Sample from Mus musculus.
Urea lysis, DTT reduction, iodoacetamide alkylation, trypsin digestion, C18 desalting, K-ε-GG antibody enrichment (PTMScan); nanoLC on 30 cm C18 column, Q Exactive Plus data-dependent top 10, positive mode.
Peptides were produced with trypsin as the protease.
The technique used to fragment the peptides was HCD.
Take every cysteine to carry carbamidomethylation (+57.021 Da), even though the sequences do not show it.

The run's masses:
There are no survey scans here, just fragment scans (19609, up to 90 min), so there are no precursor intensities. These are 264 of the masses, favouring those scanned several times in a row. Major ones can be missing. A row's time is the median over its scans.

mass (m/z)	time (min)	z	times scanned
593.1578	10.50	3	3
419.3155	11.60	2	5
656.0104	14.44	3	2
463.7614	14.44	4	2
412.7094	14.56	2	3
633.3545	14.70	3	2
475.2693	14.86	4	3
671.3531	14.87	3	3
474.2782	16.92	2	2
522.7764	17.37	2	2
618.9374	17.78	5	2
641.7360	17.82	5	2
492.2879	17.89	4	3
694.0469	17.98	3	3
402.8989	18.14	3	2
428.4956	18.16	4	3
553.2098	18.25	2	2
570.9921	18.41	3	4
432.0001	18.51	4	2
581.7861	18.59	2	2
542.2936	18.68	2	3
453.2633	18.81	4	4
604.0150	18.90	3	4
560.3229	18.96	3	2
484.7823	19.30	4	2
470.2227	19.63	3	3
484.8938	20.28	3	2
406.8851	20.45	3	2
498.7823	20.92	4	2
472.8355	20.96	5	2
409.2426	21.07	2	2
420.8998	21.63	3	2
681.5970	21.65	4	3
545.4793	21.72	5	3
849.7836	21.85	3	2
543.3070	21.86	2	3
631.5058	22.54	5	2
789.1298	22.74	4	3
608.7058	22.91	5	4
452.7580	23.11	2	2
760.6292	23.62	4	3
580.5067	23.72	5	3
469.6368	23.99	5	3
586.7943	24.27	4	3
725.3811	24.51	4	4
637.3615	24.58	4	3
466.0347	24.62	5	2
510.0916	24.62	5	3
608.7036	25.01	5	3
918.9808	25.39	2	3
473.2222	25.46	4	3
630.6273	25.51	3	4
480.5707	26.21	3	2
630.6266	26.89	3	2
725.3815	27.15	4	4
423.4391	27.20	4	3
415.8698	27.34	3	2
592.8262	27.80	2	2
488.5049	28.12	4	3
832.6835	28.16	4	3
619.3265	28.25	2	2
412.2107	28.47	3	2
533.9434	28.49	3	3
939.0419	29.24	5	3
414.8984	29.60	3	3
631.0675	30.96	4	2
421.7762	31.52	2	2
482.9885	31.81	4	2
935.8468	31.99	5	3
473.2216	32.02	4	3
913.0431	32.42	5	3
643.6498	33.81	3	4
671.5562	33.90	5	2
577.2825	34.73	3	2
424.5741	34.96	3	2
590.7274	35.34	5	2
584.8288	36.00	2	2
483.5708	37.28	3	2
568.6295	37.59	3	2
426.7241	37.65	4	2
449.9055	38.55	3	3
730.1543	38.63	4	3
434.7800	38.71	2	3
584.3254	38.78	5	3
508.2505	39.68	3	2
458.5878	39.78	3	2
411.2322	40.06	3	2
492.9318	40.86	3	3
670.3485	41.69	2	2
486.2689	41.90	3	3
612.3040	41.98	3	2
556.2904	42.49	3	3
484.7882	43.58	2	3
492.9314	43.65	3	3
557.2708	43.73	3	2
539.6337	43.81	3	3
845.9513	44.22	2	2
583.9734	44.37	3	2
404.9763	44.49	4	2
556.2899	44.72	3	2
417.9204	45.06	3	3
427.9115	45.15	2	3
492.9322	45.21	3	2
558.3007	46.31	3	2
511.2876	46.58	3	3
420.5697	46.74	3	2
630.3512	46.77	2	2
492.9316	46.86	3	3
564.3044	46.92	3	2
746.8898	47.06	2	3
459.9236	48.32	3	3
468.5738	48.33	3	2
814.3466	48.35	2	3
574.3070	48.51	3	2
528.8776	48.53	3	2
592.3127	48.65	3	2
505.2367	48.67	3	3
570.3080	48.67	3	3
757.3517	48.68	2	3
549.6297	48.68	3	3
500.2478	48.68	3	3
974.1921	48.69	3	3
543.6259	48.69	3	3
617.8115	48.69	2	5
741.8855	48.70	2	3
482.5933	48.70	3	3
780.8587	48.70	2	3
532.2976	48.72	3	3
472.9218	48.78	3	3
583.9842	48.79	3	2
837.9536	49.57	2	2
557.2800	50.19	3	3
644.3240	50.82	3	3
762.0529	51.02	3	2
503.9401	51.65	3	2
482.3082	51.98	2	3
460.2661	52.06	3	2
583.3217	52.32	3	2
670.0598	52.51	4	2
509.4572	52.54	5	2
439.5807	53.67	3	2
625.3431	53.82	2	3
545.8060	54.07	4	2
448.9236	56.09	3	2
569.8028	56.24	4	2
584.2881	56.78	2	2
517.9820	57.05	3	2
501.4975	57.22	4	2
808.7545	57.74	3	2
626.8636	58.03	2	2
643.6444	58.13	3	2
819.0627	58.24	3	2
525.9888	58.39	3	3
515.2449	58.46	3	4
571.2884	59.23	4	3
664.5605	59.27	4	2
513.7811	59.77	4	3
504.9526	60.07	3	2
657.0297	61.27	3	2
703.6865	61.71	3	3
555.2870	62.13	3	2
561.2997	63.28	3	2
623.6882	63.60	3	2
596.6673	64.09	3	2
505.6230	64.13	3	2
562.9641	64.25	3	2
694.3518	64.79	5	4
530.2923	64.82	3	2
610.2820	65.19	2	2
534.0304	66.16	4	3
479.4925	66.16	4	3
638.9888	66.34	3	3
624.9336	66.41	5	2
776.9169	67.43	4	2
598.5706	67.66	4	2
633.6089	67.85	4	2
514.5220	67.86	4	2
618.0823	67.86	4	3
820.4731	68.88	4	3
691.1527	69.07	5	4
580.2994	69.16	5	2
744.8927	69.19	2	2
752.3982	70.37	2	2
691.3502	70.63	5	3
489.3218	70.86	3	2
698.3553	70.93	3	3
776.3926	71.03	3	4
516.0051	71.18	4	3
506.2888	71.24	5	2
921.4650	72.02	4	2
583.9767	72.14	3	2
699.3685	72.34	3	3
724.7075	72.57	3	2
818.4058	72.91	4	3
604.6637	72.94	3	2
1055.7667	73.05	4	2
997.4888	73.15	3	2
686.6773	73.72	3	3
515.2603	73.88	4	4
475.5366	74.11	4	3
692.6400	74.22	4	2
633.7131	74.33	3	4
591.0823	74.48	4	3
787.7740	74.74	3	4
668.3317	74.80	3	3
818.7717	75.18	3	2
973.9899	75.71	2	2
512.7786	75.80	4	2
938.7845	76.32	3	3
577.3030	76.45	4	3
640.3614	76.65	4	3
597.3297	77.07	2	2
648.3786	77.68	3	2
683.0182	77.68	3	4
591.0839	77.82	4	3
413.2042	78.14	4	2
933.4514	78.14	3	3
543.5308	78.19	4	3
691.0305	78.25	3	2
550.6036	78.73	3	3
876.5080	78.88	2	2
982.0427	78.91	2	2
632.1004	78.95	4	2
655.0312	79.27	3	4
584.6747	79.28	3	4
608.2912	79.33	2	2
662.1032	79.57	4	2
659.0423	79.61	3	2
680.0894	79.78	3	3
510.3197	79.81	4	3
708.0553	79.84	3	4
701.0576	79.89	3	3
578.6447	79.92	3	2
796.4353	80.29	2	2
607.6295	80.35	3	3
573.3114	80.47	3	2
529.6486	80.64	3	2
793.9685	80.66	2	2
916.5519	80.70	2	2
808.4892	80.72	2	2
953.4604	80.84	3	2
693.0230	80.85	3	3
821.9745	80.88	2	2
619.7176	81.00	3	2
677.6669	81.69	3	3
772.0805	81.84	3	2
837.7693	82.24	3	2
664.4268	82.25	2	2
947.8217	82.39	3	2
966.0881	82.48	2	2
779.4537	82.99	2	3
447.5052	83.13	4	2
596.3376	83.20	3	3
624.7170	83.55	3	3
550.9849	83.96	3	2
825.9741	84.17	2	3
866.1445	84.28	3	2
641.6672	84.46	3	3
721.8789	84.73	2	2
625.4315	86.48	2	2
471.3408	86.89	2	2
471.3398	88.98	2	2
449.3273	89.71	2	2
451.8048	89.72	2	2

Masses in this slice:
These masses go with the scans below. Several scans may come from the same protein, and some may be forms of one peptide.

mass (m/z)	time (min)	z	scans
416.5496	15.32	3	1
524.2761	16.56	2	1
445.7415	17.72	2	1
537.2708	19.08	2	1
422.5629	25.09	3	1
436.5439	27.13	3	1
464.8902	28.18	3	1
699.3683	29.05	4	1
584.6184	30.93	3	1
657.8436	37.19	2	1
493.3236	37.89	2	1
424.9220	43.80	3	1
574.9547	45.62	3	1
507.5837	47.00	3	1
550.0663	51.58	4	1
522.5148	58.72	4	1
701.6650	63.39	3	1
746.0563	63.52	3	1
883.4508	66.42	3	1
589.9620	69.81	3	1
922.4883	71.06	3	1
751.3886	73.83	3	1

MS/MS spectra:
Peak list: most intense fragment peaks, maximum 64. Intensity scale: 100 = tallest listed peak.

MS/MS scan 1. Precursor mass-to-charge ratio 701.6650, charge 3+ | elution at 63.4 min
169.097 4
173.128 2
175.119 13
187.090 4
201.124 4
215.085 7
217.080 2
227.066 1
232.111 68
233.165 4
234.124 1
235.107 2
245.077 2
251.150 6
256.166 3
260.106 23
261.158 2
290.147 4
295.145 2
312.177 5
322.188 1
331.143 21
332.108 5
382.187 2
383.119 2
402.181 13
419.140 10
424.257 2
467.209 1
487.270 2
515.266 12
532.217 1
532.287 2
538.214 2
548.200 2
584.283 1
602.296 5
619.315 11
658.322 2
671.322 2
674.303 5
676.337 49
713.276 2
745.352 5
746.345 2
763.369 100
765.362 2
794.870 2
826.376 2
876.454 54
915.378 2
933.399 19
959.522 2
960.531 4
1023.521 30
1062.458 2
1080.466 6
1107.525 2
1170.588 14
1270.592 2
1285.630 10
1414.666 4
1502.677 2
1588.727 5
Assignments:
mz,ion
175.119,y1 +R
290.147,y2 +D
532.287,y3 +K[+114.0429]
619.315,y4 +S
676.337,y5 +G
763.369,y6 +S
382.187,y6²⁺
876.454,y7 +L
1023.521,y8 +F
1170.588,y9 +F
1414.666,y11 +ED
1588.727,y13 +SS
794.870,y13²⁺
260.106,b2 +CV
331.143,b3 +A
402.181,b4 +A
515.266,b5 +L
602.296,b6 +S
933.399,b9 +SED
1080.466,b10 +F
658.322,y5-H2O
745.352,y6-H2O
746.345,y6-NH3
584.283,b6-H2O
671.322,b7-H2O
1062.458,b10-H2O
232.111,a2
487.270,a5
173.128,int LS-CO
201.124,int LS
217.080,int SE
227.066,int ED-H2O
233.165,int FL-CO
245.077,int ED
256.166,int AAL
261.158,int FL
295.145,int FF
332.108,int SED
419.140,int SSED
First choice: CVAALSSEDFFLSGSK[+114.0429]DR - very strong
Protein: WD repeat-containing protein 81 (Wdr81, Q5ND34)

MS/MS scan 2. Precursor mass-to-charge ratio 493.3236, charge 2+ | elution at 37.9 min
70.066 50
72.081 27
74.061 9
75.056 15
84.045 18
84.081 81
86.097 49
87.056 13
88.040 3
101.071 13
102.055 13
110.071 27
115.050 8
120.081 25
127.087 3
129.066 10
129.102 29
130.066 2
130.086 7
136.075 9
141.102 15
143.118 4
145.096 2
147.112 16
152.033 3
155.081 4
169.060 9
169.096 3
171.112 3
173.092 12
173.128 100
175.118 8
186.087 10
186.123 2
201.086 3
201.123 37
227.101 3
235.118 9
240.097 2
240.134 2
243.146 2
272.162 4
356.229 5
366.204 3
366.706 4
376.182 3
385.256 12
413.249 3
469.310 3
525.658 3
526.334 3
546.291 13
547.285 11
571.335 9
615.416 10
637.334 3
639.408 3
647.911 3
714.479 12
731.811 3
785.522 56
Assignments:
mz,ion
147.112,y1 +K
615.416,y4 +K[+114.0429]IL
714.479,y5 +V
785.522,y6 +A
201.123,b2 +TV
272.162,b3 +A
129.102,y1-H2O
130.086,y1-NH3
74.061,a1
173.128,a2
413.249,int AVK[+114.0429]
469.310,int K[+114.0429]IL
526.334,int AVK[+114.0429]I
72.081,Imm-V
84.081,Imm-K-NH3
86.097,Imm-L/I
First choice: TVAVK[+114.0429]ILK - strong
Protein: Tyrosine-protein kinase SYK (Syk, P48025)

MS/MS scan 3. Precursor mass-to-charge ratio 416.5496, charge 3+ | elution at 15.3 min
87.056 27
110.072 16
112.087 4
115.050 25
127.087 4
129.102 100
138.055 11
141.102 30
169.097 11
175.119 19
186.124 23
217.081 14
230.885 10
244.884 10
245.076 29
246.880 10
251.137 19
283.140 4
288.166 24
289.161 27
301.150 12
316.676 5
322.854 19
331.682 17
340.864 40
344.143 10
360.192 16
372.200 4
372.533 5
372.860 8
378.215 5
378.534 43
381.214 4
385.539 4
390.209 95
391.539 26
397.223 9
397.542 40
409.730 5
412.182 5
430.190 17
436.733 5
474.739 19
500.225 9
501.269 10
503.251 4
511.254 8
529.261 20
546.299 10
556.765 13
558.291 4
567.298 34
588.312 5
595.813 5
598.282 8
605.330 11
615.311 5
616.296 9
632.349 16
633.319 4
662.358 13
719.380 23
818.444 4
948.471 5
Assignments:
mz,ion
175.119,y1 +R
289.161,y2 +N
390.209,y3 +T
632.349,y4 +K[+114.0429]
316.676,y4²⁺
719.380,y5 +S
360.192,y5²⁺
818.444,y6 +V
409.730,y6²⁺
595.813,y9²⁺ +KDE
397.542,y9³⁺
186.124,b2 +GK
301.150,b3 +D
430.190,b4 +E
529.261,b5 +V
616.296,b6 +S
372.200,y3-H2O
615.311,y4-NH3
169.097,b2-NH3
283.140,b3-H2O
412.182,b4-H2O
511.254,b5-H2O
598.282,b6-H2O
501.269,a5
344.143,int DEV
558.291,int EVSK[+114.0429]
87.056,Imm-N
112.087,Imm-R-NH3
First choice: GKDEVSK[+114.0429]TNR - very strong
Protein: tRNA (32-2'-O)-methyltransferase regulator THADA (Thada, A8C756)

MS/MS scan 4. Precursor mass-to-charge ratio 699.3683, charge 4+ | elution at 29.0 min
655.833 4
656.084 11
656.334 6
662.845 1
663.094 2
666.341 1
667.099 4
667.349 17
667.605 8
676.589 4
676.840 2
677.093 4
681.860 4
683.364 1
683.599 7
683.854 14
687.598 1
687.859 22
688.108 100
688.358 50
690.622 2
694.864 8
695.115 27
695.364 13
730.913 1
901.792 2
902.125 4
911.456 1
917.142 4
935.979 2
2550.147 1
Assignments: no ion series assigned
First choice: no confident match

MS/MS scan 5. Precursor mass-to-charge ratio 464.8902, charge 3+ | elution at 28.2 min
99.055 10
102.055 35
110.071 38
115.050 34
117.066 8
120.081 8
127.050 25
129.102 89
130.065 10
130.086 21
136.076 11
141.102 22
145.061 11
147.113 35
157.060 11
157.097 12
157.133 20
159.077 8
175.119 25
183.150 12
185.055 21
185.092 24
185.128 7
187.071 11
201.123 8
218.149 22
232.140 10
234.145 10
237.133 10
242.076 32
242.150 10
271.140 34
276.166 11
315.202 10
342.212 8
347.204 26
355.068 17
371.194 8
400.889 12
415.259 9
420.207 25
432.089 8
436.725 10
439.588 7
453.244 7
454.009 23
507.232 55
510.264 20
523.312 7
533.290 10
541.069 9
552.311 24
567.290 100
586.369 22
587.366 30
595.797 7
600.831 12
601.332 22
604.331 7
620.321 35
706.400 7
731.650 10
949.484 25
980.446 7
Assignments:
mz,ion
175.119,y1 +R
276.166,y2 +T
347.204,y3 +A
507.232,y4 +C
620.321,y5 +L
949.484,y7 +SK[+114.0429]
567.290,y9²⁺ +PS
145.061,b2 +GS
127.050,b2-H2O
242.076,b3-H2O
117.066,a2
First choice: GSDPSSK[+114.0429]LCATR - very strong
Protein: tRNA (32-2'-O)-methyltransferase regulator THADA (Thada, A8C756)

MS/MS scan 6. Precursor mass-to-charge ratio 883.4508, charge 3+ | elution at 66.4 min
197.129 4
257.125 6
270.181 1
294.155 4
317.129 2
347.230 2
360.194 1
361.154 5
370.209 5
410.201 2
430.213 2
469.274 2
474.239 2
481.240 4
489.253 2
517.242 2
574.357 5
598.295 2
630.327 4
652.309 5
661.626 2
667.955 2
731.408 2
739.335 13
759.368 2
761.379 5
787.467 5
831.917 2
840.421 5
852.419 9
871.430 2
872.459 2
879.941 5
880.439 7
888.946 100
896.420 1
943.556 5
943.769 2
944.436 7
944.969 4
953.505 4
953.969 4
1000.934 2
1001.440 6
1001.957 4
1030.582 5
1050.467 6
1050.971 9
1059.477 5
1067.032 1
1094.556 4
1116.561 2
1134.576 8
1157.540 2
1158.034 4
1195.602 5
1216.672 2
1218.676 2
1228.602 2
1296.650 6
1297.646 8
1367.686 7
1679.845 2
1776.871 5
Assignments:
mz,ion
652.309,y5
739.335,y6 +S
852.419,y7 +L
1094.556,y8 +K[+114.0429]
1195.602,y9 +T
1296.650,y10 +T
1367.686,y11 +A
1679.845,y14 +PSQ
840.421,y14²⁺
1776.871,y15 +P
888.946,y15²⁺
270.181,b3 +IGV
430.213,b4 +C
517.242,b5 +S
630.327,b6 +L
872.459,b8 +LE
879.941,y15-H2O²⁺
880.439,y15-NH3²⁺
1228.602,b22-H2O²⁺
317.129,int GVC
361.154,int CSL
410.201,int PPSQ
474.239,int CSLL
481.240,int PPSQA
1297.646,y10 isotope
First choice: IGVCSLLEPPSQATTK[+114.0429]LSSENFR - very strong
Protein: WD repeat-containing protein 81 (Wdr81, Q5ND34)

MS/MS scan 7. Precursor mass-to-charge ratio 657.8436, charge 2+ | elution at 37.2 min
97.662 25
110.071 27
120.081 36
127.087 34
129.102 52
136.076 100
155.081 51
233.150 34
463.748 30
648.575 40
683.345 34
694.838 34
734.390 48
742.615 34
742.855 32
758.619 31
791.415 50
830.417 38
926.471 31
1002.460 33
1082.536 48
Assignments:
mz,ion
233.150,y2 +TL
734.390,b5
791.415,b6 +G
1082.536,b8 +YQ
136.076,Imm-Y
First choice: RK[+114.0429]TYAGYQTL - moderate
Protein: Isoform LAMP-2C of Lysosome-associated membrane glycoprotein 2 (Lamp2, P17047-3) (or a close relative), if the peptide is right

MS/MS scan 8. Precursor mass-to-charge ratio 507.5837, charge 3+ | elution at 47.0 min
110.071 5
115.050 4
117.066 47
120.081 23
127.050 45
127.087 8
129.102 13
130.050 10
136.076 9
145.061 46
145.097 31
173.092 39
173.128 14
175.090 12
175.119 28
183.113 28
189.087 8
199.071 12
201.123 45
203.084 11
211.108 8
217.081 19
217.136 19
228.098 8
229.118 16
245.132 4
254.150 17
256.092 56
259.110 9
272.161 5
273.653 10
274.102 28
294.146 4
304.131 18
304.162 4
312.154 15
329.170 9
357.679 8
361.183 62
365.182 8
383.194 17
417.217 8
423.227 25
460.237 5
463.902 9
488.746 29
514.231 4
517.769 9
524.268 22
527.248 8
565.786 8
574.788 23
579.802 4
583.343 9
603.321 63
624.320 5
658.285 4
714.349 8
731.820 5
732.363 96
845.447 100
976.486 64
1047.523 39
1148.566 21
Assignments:
mz,ion
175.119,y1 +R
304.162,y2 +E
361.183,y3 +G
603.321,y4 +K[+114.0429]
732.363,y5 +E
845.447,y6 +L
423.227,y6²⁺
976.486,y7 +M
488.746,y7²⁺
1047.523,y8 +A
524.268,y8²⁺
1148.566,y9 +T
574.788,y9²⁺
624.320,y10²⁺ +V
145.061,b2 +GS
274.102,b3 +E
714.349,y5-H2O
357.679,y5-H2O²⁺
565.786,y9-H2O²⁺
127.050,b2-H2O
256.092,b3-H2O
527.248,b6-H2O
658.285,b7-H2O
117.066,a2
145.097,int TA-CO
173.092,int TA
173.128,int VT-CO
175.090,int AM-CO
183.113,int VT-H2O
189.087,int SE-CO
199.071,int SE-H2O
201.123,int VT
203.084,int AM
211.108,int EV-H2O
217.081,int SE
217.136,int ML-CO
229.118,int EV
245.132,int ML
254.150,int VTA-H2O
272.161,int VTA
304.131,int TAM
417.217,int TAML
First choice: GSEVTAMLEK[+114.0429]GER - very strong
Protein: Tyrosine-protein kinase SYK (Syk, P48025)

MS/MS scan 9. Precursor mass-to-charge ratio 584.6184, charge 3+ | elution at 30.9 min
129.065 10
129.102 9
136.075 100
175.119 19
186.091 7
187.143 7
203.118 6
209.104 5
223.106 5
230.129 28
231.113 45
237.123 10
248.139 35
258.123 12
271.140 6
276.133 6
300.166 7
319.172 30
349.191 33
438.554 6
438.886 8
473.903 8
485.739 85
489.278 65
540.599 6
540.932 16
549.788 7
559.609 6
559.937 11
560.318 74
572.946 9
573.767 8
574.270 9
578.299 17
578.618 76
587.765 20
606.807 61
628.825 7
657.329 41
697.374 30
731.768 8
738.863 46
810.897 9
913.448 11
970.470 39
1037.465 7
Assignments:
mz,ion
175.119,y1 +R
319.172,y3 +GS
489.278,y5 +GI
560.318,y6 +A
697.374,y7 +H
349.191,y7²⁺
913.448,y9 +SE
970.470,y10 +G
485.739,y10²⁺
606.807,y11²⁺ +K[+114.0429]
657.329,y12²⁺ +T
438.554,y12³⁺
738.863,y13²⁺ +Y
276.133,b2 +QF
258.123,b2-H2O
1037.465,b8-H2O
587.765,b9-H2O²⁺
248.139,a2
578.618,prec-H2O³⁺
129.065,int AG
209.104,int HA
300.166,int K[+114.0429]G
136.075,Imm-Y
438.886,y12³⁺ isotope
First choice: QFYTK[+114.0429]GSEHAGIGSR - very strong
Protein: Dicarboxylate carrier UCP2 (Ucp2, P70406)

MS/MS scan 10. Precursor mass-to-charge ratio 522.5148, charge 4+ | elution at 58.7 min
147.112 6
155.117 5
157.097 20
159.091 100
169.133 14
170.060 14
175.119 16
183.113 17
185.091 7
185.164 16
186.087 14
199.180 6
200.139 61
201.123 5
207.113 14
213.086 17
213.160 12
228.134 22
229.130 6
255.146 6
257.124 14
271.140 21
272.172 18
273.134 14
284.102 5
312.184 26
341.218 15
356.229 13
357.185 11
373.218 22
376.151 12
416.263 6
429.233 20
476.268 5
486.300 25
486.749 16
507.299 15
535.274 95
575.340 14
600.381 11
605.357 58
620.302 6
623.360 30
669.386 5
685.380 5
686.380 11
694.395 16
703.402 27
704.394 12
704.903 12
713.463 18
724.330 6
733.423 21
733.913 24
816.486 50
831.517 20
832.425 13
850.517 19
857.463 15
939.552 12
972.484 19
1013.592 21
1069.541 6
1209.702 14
Assignments:
mz,ion
175.119,y1 +R
272.172,y2 +P
373.218,y3 +T
486.300,y4 +L
623.360,y5 +H
312.184,y5²⁺
694.395,y6 +A
857.463,y7 +Y
429.233,y7²⁺
972.484,y8 +D
486.749,y8²⁺
1069.541,y9 +P
535.274,y9²⁺
357.185,y9³⁺
356.229,b2 +LK[+114.0429]
832.425,b6
255.146,y2-NH3
605.357,y5-H2O
724.330,b11-NH3²⁺
185.091,int PD-CO
213.086,int PD
376.151,int PDY
159.091,Imm-W
First choice: LK[+114.0429]SFQNWPDYAHLTPR - very strong
Protein: E3 ubiquitin-protein ligase XIAP (Xiap, Q60989)

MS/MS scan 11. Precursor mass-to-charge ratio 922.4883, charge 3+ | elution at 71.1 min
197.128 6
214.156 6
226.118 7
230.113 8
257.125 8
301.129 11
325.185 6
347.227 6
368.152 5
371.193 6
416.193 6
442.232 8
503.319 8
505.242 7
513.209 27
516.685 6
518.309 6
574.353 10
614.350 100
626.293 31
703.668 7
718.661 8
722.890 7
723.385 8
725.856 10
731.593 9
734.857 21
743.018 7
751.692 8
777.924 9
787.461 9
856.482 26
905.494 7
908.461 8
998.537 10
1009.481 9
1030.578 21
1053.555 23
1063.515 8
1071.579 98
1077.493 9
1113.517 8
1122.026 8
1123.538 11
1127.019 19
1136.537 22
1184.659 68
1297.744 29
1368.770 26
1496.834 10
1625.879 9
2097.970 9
Assignments:
mz,ion
614.350,y5
856.482,y6 +K[+114.0429]
1071.579,y8 +SQ
1184.659,y9 +I
1297.744,y10 +I
1368.770,y11 +A
1496.834,y12 +Q
1625.879,y13 +E
905.494,y15²⁺ +AL
230.113,b2 +QT
416.193,b3 +W
1053.555,y8-H2O
513.209,b4-NH3
626.293,b5-NH3
1009.481,b9-H2O
1123.538,b10-NH3
226.118,int PQ
257.125,int GQA
301.129,int WN
371.193,int LEQ
First choice: QTWNLQGQALEQAIISQK[+114.0429]PQLEK - very strong
Protein: Tyrosine-protein kinase SYK (Syk, P48025)

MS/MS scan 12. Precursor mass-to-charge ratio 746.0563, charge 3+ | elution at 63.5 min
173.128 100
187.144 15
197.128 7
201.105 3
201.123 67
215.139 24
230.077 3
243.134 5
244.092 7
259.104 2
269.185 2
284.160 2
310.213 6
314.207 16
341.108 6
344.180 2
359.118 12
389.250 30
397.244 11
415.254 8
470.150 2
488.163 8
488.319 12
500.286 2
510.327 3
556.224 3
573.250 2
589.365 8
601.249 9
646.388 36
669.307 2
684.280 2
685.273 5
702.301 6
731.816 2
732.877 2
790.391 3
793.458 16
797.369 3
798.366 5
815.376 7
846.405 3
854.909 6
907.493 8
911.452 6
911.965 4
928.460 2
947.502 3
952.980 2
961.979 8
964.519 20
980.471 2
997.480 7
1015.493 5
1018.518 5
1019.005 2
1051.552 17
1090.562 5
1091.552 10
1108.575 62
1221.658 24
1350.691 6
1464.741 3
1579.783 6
Assignments:
mz,ion
389.250,y2 +K[+114.0429]K
488.319,y3 +V
589.365,y4 +T
646.388,y5 +G
793.458,y6 +F
907.493,y7 +N
964.519,y8 +G
1051.552,y9 +S
1108.575,y10 +G
1221.658,y11 +L
1350.691,y12 +E
1464.741,y13 +N
732.877,y13²⁺
1579.783,y14 +D
790.391,y14²⁺
854.909,y15²⁺ +E
911.452,y16²⁺ +L
961.979,y17²⁺ +T
1018.518,y18²⁺ +L
201.123,b2 +SL
314.207,b3 +L
415.254,b4 +T
1015.493,b9
947.502,y8-NH3
1090.562,y10-H2O
1091.552,y10-NH3
397.244,b4-H2O
510.327,b5-H2O
997.480,b9-H2O
173.128,a2
187.144,int LT-CO
197.128,int LT-H2O
215.139,int LT
230.077,int DN
243.134,int LE
244.092,int NE
259.104,int SGN
341.108,int EDN-H2O
344.180,int TLE
359.118,int EDN
488.163,int EDNE
500.286,int GTVK[+114.0429]
First choice: SLLTLEDNELGSGNFGTVK[+114.0429]K - very strong
Protein: Tyrosine-protein kinase SYK (Syk, P48025)

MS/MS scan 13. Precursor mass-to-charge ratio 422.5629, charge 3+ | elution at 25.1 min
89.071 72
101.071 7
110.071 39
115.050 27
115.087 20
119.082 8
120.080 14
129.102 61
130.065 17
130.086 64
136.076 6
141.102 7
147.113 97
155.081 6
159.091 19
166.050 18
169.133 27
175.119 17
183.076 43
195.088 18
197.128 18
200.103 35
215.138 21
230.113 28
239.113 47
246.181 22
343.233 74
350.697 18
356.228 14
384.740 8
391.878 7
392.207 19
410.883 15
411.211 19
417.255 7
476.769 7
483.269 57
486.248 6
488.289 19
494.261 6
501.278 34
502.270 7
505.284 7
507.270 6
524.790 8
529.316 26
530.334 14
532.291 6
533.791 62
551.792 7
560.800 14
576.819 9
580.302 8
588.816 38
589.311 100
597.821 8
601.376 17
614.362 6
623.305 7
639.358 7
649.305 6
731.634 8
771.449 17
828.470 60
Assignments:
mz,ion
147.113,y1 +K
246.181,y2 +V
343.233,y3 +P
529.316,y4 +W
771.449,y5 +K[+114.0429]
828.470,y6 +G
483.269,y7²⁺ +H
533.791,y8²⁺ +T
597.821,y9²⁺ +Q
200.103,b2 +AQ
129.102,y1-H2O
130.086,y1-NH3
524.790,y8-H2O²⁺
588.816,y9-H2O²⁺
589.311,y9-NH3²⁺
183.076,b2-NH3
239.113,b5-H2O²⁺
169.133,int PV-CO
195.088,int HG
197.128,int PV
230.113,int QT
486.248,int GK[+114.0429]W
623.305,int HGK[+114.0429]W
101.071,Imm-Q
110.071,Imm-H
159.091,Imm-W
First choice: AQTHGK[+114.0429]WPVK - very strong
Protein: Tyrosine-protein kinase SYK (Syk, P48025)

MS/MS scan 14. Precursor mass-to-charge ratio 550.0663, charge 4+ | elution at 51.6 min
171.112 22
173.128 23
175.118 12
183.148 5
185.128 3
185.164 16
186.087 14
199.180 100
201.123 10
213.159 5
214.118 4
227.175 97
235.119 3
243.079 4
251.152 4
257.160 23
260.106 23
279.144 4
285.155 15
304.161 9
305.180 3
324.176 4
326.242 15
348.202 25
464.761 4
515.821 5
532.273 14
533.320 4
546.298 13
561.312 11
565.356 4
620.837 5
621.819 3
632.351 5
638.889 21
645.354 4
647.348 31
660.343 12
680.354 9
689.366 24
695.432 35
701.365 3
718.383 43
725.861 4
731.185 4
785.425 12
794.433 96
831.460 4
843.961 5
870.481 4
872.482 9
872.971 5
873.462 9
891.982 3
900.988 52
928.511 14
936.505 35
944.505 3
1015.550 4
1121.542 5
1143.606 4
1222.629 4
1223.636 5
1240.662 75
Assignments:
mz,ion
175.118,y1 +R
304.161,y2 +E
546.298,y3 +K[+114.0429]
647.348,y4 +T
324.176,y4²⁺
718.383,y5 +A
831.460,y6 +L
928.511,y7 +P
464.761,y7²⁺
1015.550,y8 +S
1143.606,y9 +Q
1240.662,y10 +P
620.837,y10²⁺
689.366,y11²⁺ +H
794.433,y13²⁺ +PL
843.961,y14²⁺ +V
872.482,y15²⁺ +G
900.988,y16²⁺ +G
936.505,y17²⁺ +A
227.175,b2 +LL
326.242,b3 +V
1223.636,y10-NH3
680.354,y11-H2O²⁺
785.425,y13-H2O²⁺
891.982,y16-H2O²⁺
199.180,a2
171.112,int VA
185.128,int LA
185.164,int LV-CO
186.087,int AGG
213.159,int LV
214.118,int GGV
235.119,int HP
251.152,int LH
285.155,int VAGG
348.202,int PLH
660.343,int PLHPQS
First choice: LLVAGGVPLHPQSPLATK[+114.0429]ER - very strong
Protein: Histone deacetylase 9 (Hdac9, Q99N13)

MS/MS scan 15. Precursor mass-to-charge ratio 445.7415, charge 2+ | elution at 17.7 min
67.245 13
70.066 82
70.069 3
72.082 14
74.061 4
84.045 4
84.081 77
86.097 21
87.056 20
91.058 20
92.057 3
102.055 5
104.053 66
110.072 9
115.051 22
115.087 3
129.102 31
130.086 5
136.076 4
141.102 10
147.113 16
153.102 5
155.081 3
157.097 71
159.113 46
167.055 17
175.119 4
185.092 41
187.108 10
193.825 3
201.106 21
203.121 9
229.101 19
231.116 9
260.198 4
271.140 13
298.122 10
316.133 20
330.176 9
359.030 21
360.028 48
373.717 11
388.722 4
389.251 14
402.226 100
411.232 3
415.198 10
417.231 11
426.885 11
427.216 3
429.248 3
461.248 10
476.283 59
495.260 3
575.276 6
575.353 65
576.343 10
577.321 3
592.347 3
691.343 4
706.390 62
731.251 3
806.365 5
Assignments:
mz,ion
147.113,y1 +K
389.251,y2 +K[+114.0429]
476.283,y3 +S
575.353,y4 +V
706.390,y5 +M
402.226,y6²⁺ +P
185.092,b2 +SP
316.133,b3 +M
415.198,b4 +V
129.102,y1-H2O
130.086,y1-NH3
298.122,b3-H2O
157.097,a2
159.113,int VS-CO
187.108,int VS
201.106,int PM-CO
203.121,int MV-CO
229.101,int PM
231.116,int MV
330.176,int SK[+114.0429]
411.232,int VSK[+114.0429]-H2O
429.248,int VSK[+114.0429]
70.066,Imm-P
72.082,Imm-V
84.081,Imm-K-NH3
104.053,Imm-M
First choice: SPMVSK[+114.0429]K - very strong
Protein: WD repeat-containing protein 81 (Wdr81, Q5ND34)

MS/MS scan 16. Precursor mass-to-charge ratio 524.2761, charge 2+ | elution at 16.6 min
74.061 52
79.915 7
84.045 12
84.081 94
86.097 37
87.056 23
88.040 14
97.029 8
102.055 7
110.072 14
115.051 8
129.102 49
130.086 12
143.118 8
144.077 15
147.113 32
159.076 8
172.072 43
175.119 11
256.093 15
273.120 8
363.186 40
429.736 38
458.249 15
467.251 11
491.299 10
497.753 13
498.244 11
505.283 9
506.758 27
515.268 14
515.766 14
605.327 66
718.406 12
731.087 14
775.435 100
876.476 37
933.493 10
Assignments:
mz,ion
147.113,y1 +K
363.186,y3 +SE
605.327,y4 +K[+114.0429]
718.406,y5 +I
775.435,y6 +G
876.476,y7 +T
933.493,y8 +G
467.251,y8²⁺
172.072,b2 +NG
273.120,b3 +T
129.102,y1-H2O
130.086,y1-NH3
429.736,y7-H2O²⁺
458.249,y8-H2O²⁺
256.093,b3-NH3
87.056,a1
144.077,a2
515.268,prec-H2O²⁺
515.766,prec-NH3²⁺
159.076,int GT
74.061,Imm-T
84.045,Imm-E-H2O
84.081,Imm-K-NH3
86.097,Imm-L/I
102.055,Imm-E
First choice: NGTGIK[+114.0429]SEK - very strong
Protein: WD repeat-containing protein 81 (Wdr81, Q5ND34)

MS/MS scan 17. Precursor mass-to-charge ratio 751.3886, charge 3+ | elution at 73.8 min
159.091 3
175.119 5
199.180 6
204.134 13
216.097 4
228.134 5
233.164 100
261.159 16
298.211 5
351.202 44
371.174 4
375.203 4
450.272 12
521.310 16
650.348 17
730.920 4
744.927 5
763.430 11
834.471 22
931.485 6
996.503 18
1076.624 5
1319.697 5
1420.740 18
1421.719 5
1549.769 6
Assignments:
mz,ion
204.134,y2 +GK
351.202,y3 +F
450.272,y4 +V
521.310,y5 +A
650.348,y6 +E
763.430,y7 +L
834.471,y8 +A
1076.624,y9 +K[+114.0429]
1319.697,y11 +NE
1420.740,y12 +T
1549.769,y13 +E
996.503,y18²⁺
261.159,b2 +FI
375.203,b4 +GG
233.164,a2
216.097,int NT
228.134,int LN
First choice: FIGGLNTETNEK[+114.0429]ALEAVFGK - very strong
Protein: RNA binding motif protein, X-linked-like-1 (Rbmxl1, Q91VM5) (or a close relative)

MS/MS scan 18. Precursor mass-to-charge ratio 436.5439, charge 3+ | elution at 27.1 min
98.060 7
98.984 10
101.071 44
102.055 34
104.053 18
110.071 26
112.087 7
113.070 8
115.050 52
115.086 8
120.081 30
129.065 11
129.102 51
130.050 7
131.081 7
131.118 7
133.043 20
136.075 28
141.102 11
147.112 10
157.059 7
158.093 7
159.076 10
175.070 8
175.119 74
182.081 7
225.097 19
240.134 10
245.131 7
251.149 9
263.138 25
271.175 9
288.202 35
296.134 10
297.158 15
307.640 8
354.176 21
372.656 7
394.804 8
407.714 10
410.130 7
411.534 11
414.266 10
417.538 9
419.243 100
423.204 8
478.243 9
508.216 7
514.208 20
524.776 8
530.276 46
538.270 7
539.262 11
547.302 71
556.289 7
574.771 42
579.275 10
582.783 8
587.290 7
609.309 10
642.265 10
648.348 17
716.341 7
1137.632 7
Assignments:
mz,ion
175.119,y1 +R
288.202,y2 +L
419.243,y3 +M
547.302,y4 +Q
648.348,y5 +T
158.093,y1-NH3
271.175,y2-NH3
530.276,y4-NH3
354.176,b2-NH3
514.208,b3-NH3
642.265,b4-H2O
372.656,b5-NH3²⁺
101.071,a1
245.131,int ML
102.055,Imm-E
104.053,Imm-M
112.087,Imm-R-NH3
133.043,Imm-C(cam)
First choice: QK[+114.0429]CETQMLR - strong
Protein: Histone deacetylase 9 (Hdac9, Q99N13)

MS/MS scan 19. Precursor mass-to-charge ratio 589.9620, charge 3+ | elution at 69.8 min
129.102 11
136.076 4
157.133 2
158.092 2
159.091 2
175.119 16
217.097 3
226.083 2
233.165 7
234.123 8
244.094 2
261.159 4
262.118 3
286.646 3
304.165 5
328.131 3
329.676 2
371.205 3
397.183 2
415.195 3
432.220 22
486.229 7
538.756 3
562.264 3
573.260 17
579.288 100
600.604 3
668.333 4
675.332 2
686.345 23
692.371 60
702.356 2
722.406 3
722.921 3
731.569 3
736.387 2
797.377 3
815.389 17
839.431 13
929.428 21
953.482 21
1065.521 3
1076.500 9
Assignments:
mz,ion
175.119,y1 +R
304.165,y2 +E
432.220,y3 +Q
579.288,y4 +F
692.371,y5 +L
839.431,y6 +F
953.482,y7 +N
371.205,b3 +K[+114.0429]GA
486.229,b4 +D
573.260,b5 +S
686.345,b6 +L
815.389,b7 +E
929.428,b8 +N
1076.500,b9 +F
538.756,b9²⁺
797.377,b13²⁺
158.092,y1-NH3
415.195,y3-NH3
562.264,y4-NH3
668.333,b6-H2O
226.083,int EN-H2O
233.165,int FL-CO
234.123,int NF-CO
244.094,int EN
261.159,int FL
262.118,int NF
First choice: K[+114.0429]GADSLENFLFQER - very strong
Protein: ATP-dependent RNA helicase DDX3Y (Ddx3y, Q62095)

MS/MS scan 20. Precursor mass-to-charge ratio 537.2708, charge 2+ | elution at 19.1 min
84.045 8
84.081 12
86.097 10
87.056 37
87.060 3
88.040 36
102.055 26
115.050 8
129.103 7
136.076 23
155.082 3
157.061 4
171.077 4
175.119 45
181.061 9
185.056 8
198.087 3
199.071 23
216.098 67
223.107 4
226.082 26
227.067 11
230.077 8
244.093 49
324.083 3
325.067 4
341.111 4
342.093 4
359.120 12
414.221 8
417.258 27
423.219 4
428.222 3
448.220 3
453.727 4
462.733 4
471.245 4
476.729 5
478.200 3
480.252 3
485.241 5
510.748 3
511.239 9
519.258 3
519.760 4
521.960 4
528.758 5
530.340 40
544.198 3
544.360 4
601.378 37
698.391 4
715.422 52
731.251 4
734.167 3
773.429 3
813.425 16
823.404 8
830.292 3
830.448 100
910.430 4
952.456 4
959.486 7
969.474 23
Assignments:
mz,ion
175.119,y1 +R
417.258,y2 +K[+114.0429]
530.340,y3 +L
601.378,y4 +A
715.422,y5 +N
830.448,y6 +D
959.486,y7 +E
480.252,y7²⁺
244.093,b2 +NE
359.120,b3 +D
544.198,b5 +NA
698.391,y5-NH3
813.425,y6-NH3
471.245,y7-H2O²⁺
226.082,b2-H2O
227.067,b2-NH3
341.111,b3-H2O
342.093,b3-NH3
87.056,a1
216.098,a2
528.758,prec-NH3²⁺
230.077,int DN
84.045,Imm-E-H2O
86.097,Imm-L/I
88.040,Imm-D
102.055,Imm-E
First choice: NEDNALK[+114.0429]R - very strong
Protein: WD repeat-containing protein 81 (Wdr81, Q5ND34)

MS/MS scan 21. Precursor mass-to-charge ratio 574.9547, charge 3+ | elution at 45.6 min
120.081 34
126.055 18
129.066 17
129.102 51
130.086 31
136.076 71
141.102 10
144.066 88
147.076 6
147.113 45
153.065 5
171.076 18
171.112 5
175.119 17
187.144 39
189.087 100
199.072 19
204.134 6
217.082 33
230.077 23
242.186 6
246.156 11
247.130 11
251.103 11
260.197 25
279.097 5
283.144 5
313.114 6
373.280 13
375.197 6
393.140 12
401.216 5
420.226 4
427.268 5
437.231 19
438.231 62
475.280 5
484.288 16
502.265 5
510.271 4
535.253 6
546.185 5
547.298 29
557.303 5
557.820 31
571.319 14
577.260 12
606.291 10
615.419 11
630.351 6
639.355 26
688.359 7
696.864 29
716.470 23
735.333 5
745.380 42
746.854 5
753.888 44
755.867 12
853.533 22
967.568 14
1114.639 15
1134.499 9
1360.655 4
Assignments:
mz,ion
147.113,y1 +K
260.197,y2 +L
373.280,y3 +I
187.144,y3²⁺
615.419,y4 +K[+114.0429]
716.470,y5 +T
853.533,y6 +H
427.268,y6²⁺
967.568,y7 +N
484.288,y7²⁺
1114.639,y8 +F
557.820,y8²⁺
639.355,y9²⁺ +Y
696.864,y10²⁺ +D
753.888,y11²⁺ +N
217.082,b2 +DT
129.102,y1-H2O
130.086,y1-NH3
242.186,y2-H2O
475.280,y7-H2O²⁺
630.351,y9-H2O²⁺
688.359,y10-NH3²⁺
745.380,y11-NH3²⁺
199.072,b2-H2O
313.114,b3-H2O
189.087,a2
230.077,int ND
251.103,int DY-CO
279.097,int DY
393.140,int NDY
120.081,Imm-F
136.076,Imm-Y
First choice: DTNDYFNHTK[+114.0429]ILK - very strong
Protein: tRNA (32-2'-O)-methyltransferase regulator THADA (Thada, A8C756)

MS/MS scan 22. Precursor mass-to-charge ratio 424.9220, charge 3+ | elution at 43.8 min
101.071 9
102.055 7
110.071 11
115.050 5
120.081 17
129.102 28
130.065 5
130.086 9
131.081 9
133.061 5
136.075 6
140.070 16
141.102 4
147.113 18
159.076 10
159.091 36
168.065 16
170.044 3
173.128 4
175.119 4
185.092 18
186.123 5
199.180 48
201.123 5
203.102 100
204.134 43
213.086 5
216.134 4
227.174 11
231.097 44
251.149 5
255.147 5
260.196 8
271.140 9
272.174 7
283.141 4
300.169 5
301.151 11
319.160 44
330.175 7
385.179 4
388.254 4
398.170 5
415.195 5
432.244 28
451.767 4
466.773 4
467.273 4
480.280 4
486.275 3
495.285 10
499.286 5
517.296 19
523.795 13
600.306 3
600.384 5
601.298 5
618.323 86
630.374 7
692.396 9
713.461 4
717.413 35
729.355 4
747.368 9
Assignments:
mz,ion
147.113,y1 +K
260.196,y2 +L
388.254,y3 +Q
517.296,y4 +E
630.374,y5 +I
717.413,y6 +S
480.280,y7²⁺ +K[+114.0429]
523.795,y8²⁺ +S
227.174,b2 +LL
129.102,y1-H2O
130.086,y1-NH3
499.286,y4-H2O
199.180,a2
101.071,Imm-Q
102.055,Imm-E
First choice: LLSK[+114.0429]SIEQLK - very strong
Protein: Histone deacetylase 9 (Hdac9, Q99N13)
Probably mixed in: TEWLDGK/2 at m/z 424.71, with y2 204.134, b2 231.097, y3 319.160, y4 432.244, y5 618.323, y6 747.368

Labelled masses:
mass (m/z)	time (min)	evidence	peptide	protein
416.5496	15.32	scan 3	GKDEVSK[+114.0429]TNR	Thada
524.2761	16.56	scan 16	NGTGIK[+114.0429]SEK	Wdr81
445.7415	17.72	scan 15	SPMVSK[+114.0429]K	Wdr81
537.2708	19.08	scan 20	NEDNALK[+114.0429]R	Wdr81
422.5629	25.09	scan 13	AQTHGK[+114.0429]WPVK	Syk
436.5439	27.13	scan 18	QK[+114.0429]CETQMLR	Hdac9
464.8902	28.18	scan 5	GSDPSSK[+114.0429]LCATR	Thada
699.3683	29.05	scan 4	unlabelled	-
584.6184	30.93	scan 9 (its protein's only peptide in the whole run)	QFYTK[+114.0429]GSEHAGIGSR	Ucp2 (rests on one peptide)
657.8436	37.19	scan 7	RK[+114.0429]TYAGYQTL (uncertain)	Lamp2 (or a close relative), if the peptide is right
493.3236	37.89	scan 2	TVAVK[+114.0429]ILK	Syk
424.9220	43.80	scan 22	LLSK[+114.0429]SIEQLK	Hdac9
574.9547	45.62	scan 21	DTNDYFNHTK[+114.0429]ILK	Thada
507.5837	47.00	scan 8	GSEVTAMLEK[+114.0429]GER	Syk
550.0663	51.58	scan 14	LLVAGGVPLHPQSPLATK[+114.0429]ER	Hdac9
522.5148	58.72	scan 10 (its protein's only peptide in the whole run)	LK[+114.0429]SFQNWPDYAHLTPR	Xiap (rests on one peptide)
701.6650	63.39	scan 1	CVAALSSEDFFLSGSK[+114.0429]DR	Wdr81
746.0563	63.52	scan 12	SLLTLEDNELGSGNFGTVK[+114.0429]K	Syk
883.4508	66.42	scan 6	IGVCSLLEPPSQATTK[+114.0429]LSSENFR	Wdr81
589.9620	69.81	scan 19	K[+114.0429]GADSLENFLFQER	Ddx3y
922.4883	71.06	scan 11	QTWNLQGQALEQAIISQK[+114.0429]PQLEK	Syk
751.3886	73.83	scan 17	FIGGLNTETNEK[+114.0429]ALEAVFGK	Rbmxl1 (or a close relative)

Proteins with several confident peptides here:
- Scans 1, 6, 15, 16 and 20: 5 peptides of WD repeat-containing protein 81 (Wdr81, Q5ND34). These scans cover residues 320-328, 829-835, 1590-1597, 1646-1663 and 1884-1906 of its 1934 residues.
- Scans 2, 8, 11, 12 and 13: 5 peptides of Tyrosine-protein kinase SYK (Syk, P48025). These scans cover residues 133-155, 362-381, 392-399, 522-531 and 572-584 of its 629 residues.
- Scans 3, 5 and 21: 3 peptides of tRNA (32-2'-O)-methyltransferase regulator THADA (Thada, A8C756). These scans cover residues 990-1002, 1139-1150 and 1261-1270 of its 1938 residues.
- Scans 14, 18 and 22: 3 peptides of Histone deacetylase 9 (Hdac9, Q99N13). These scans cover residues 351-359, 409-428 and 486-495 of its 588 residues.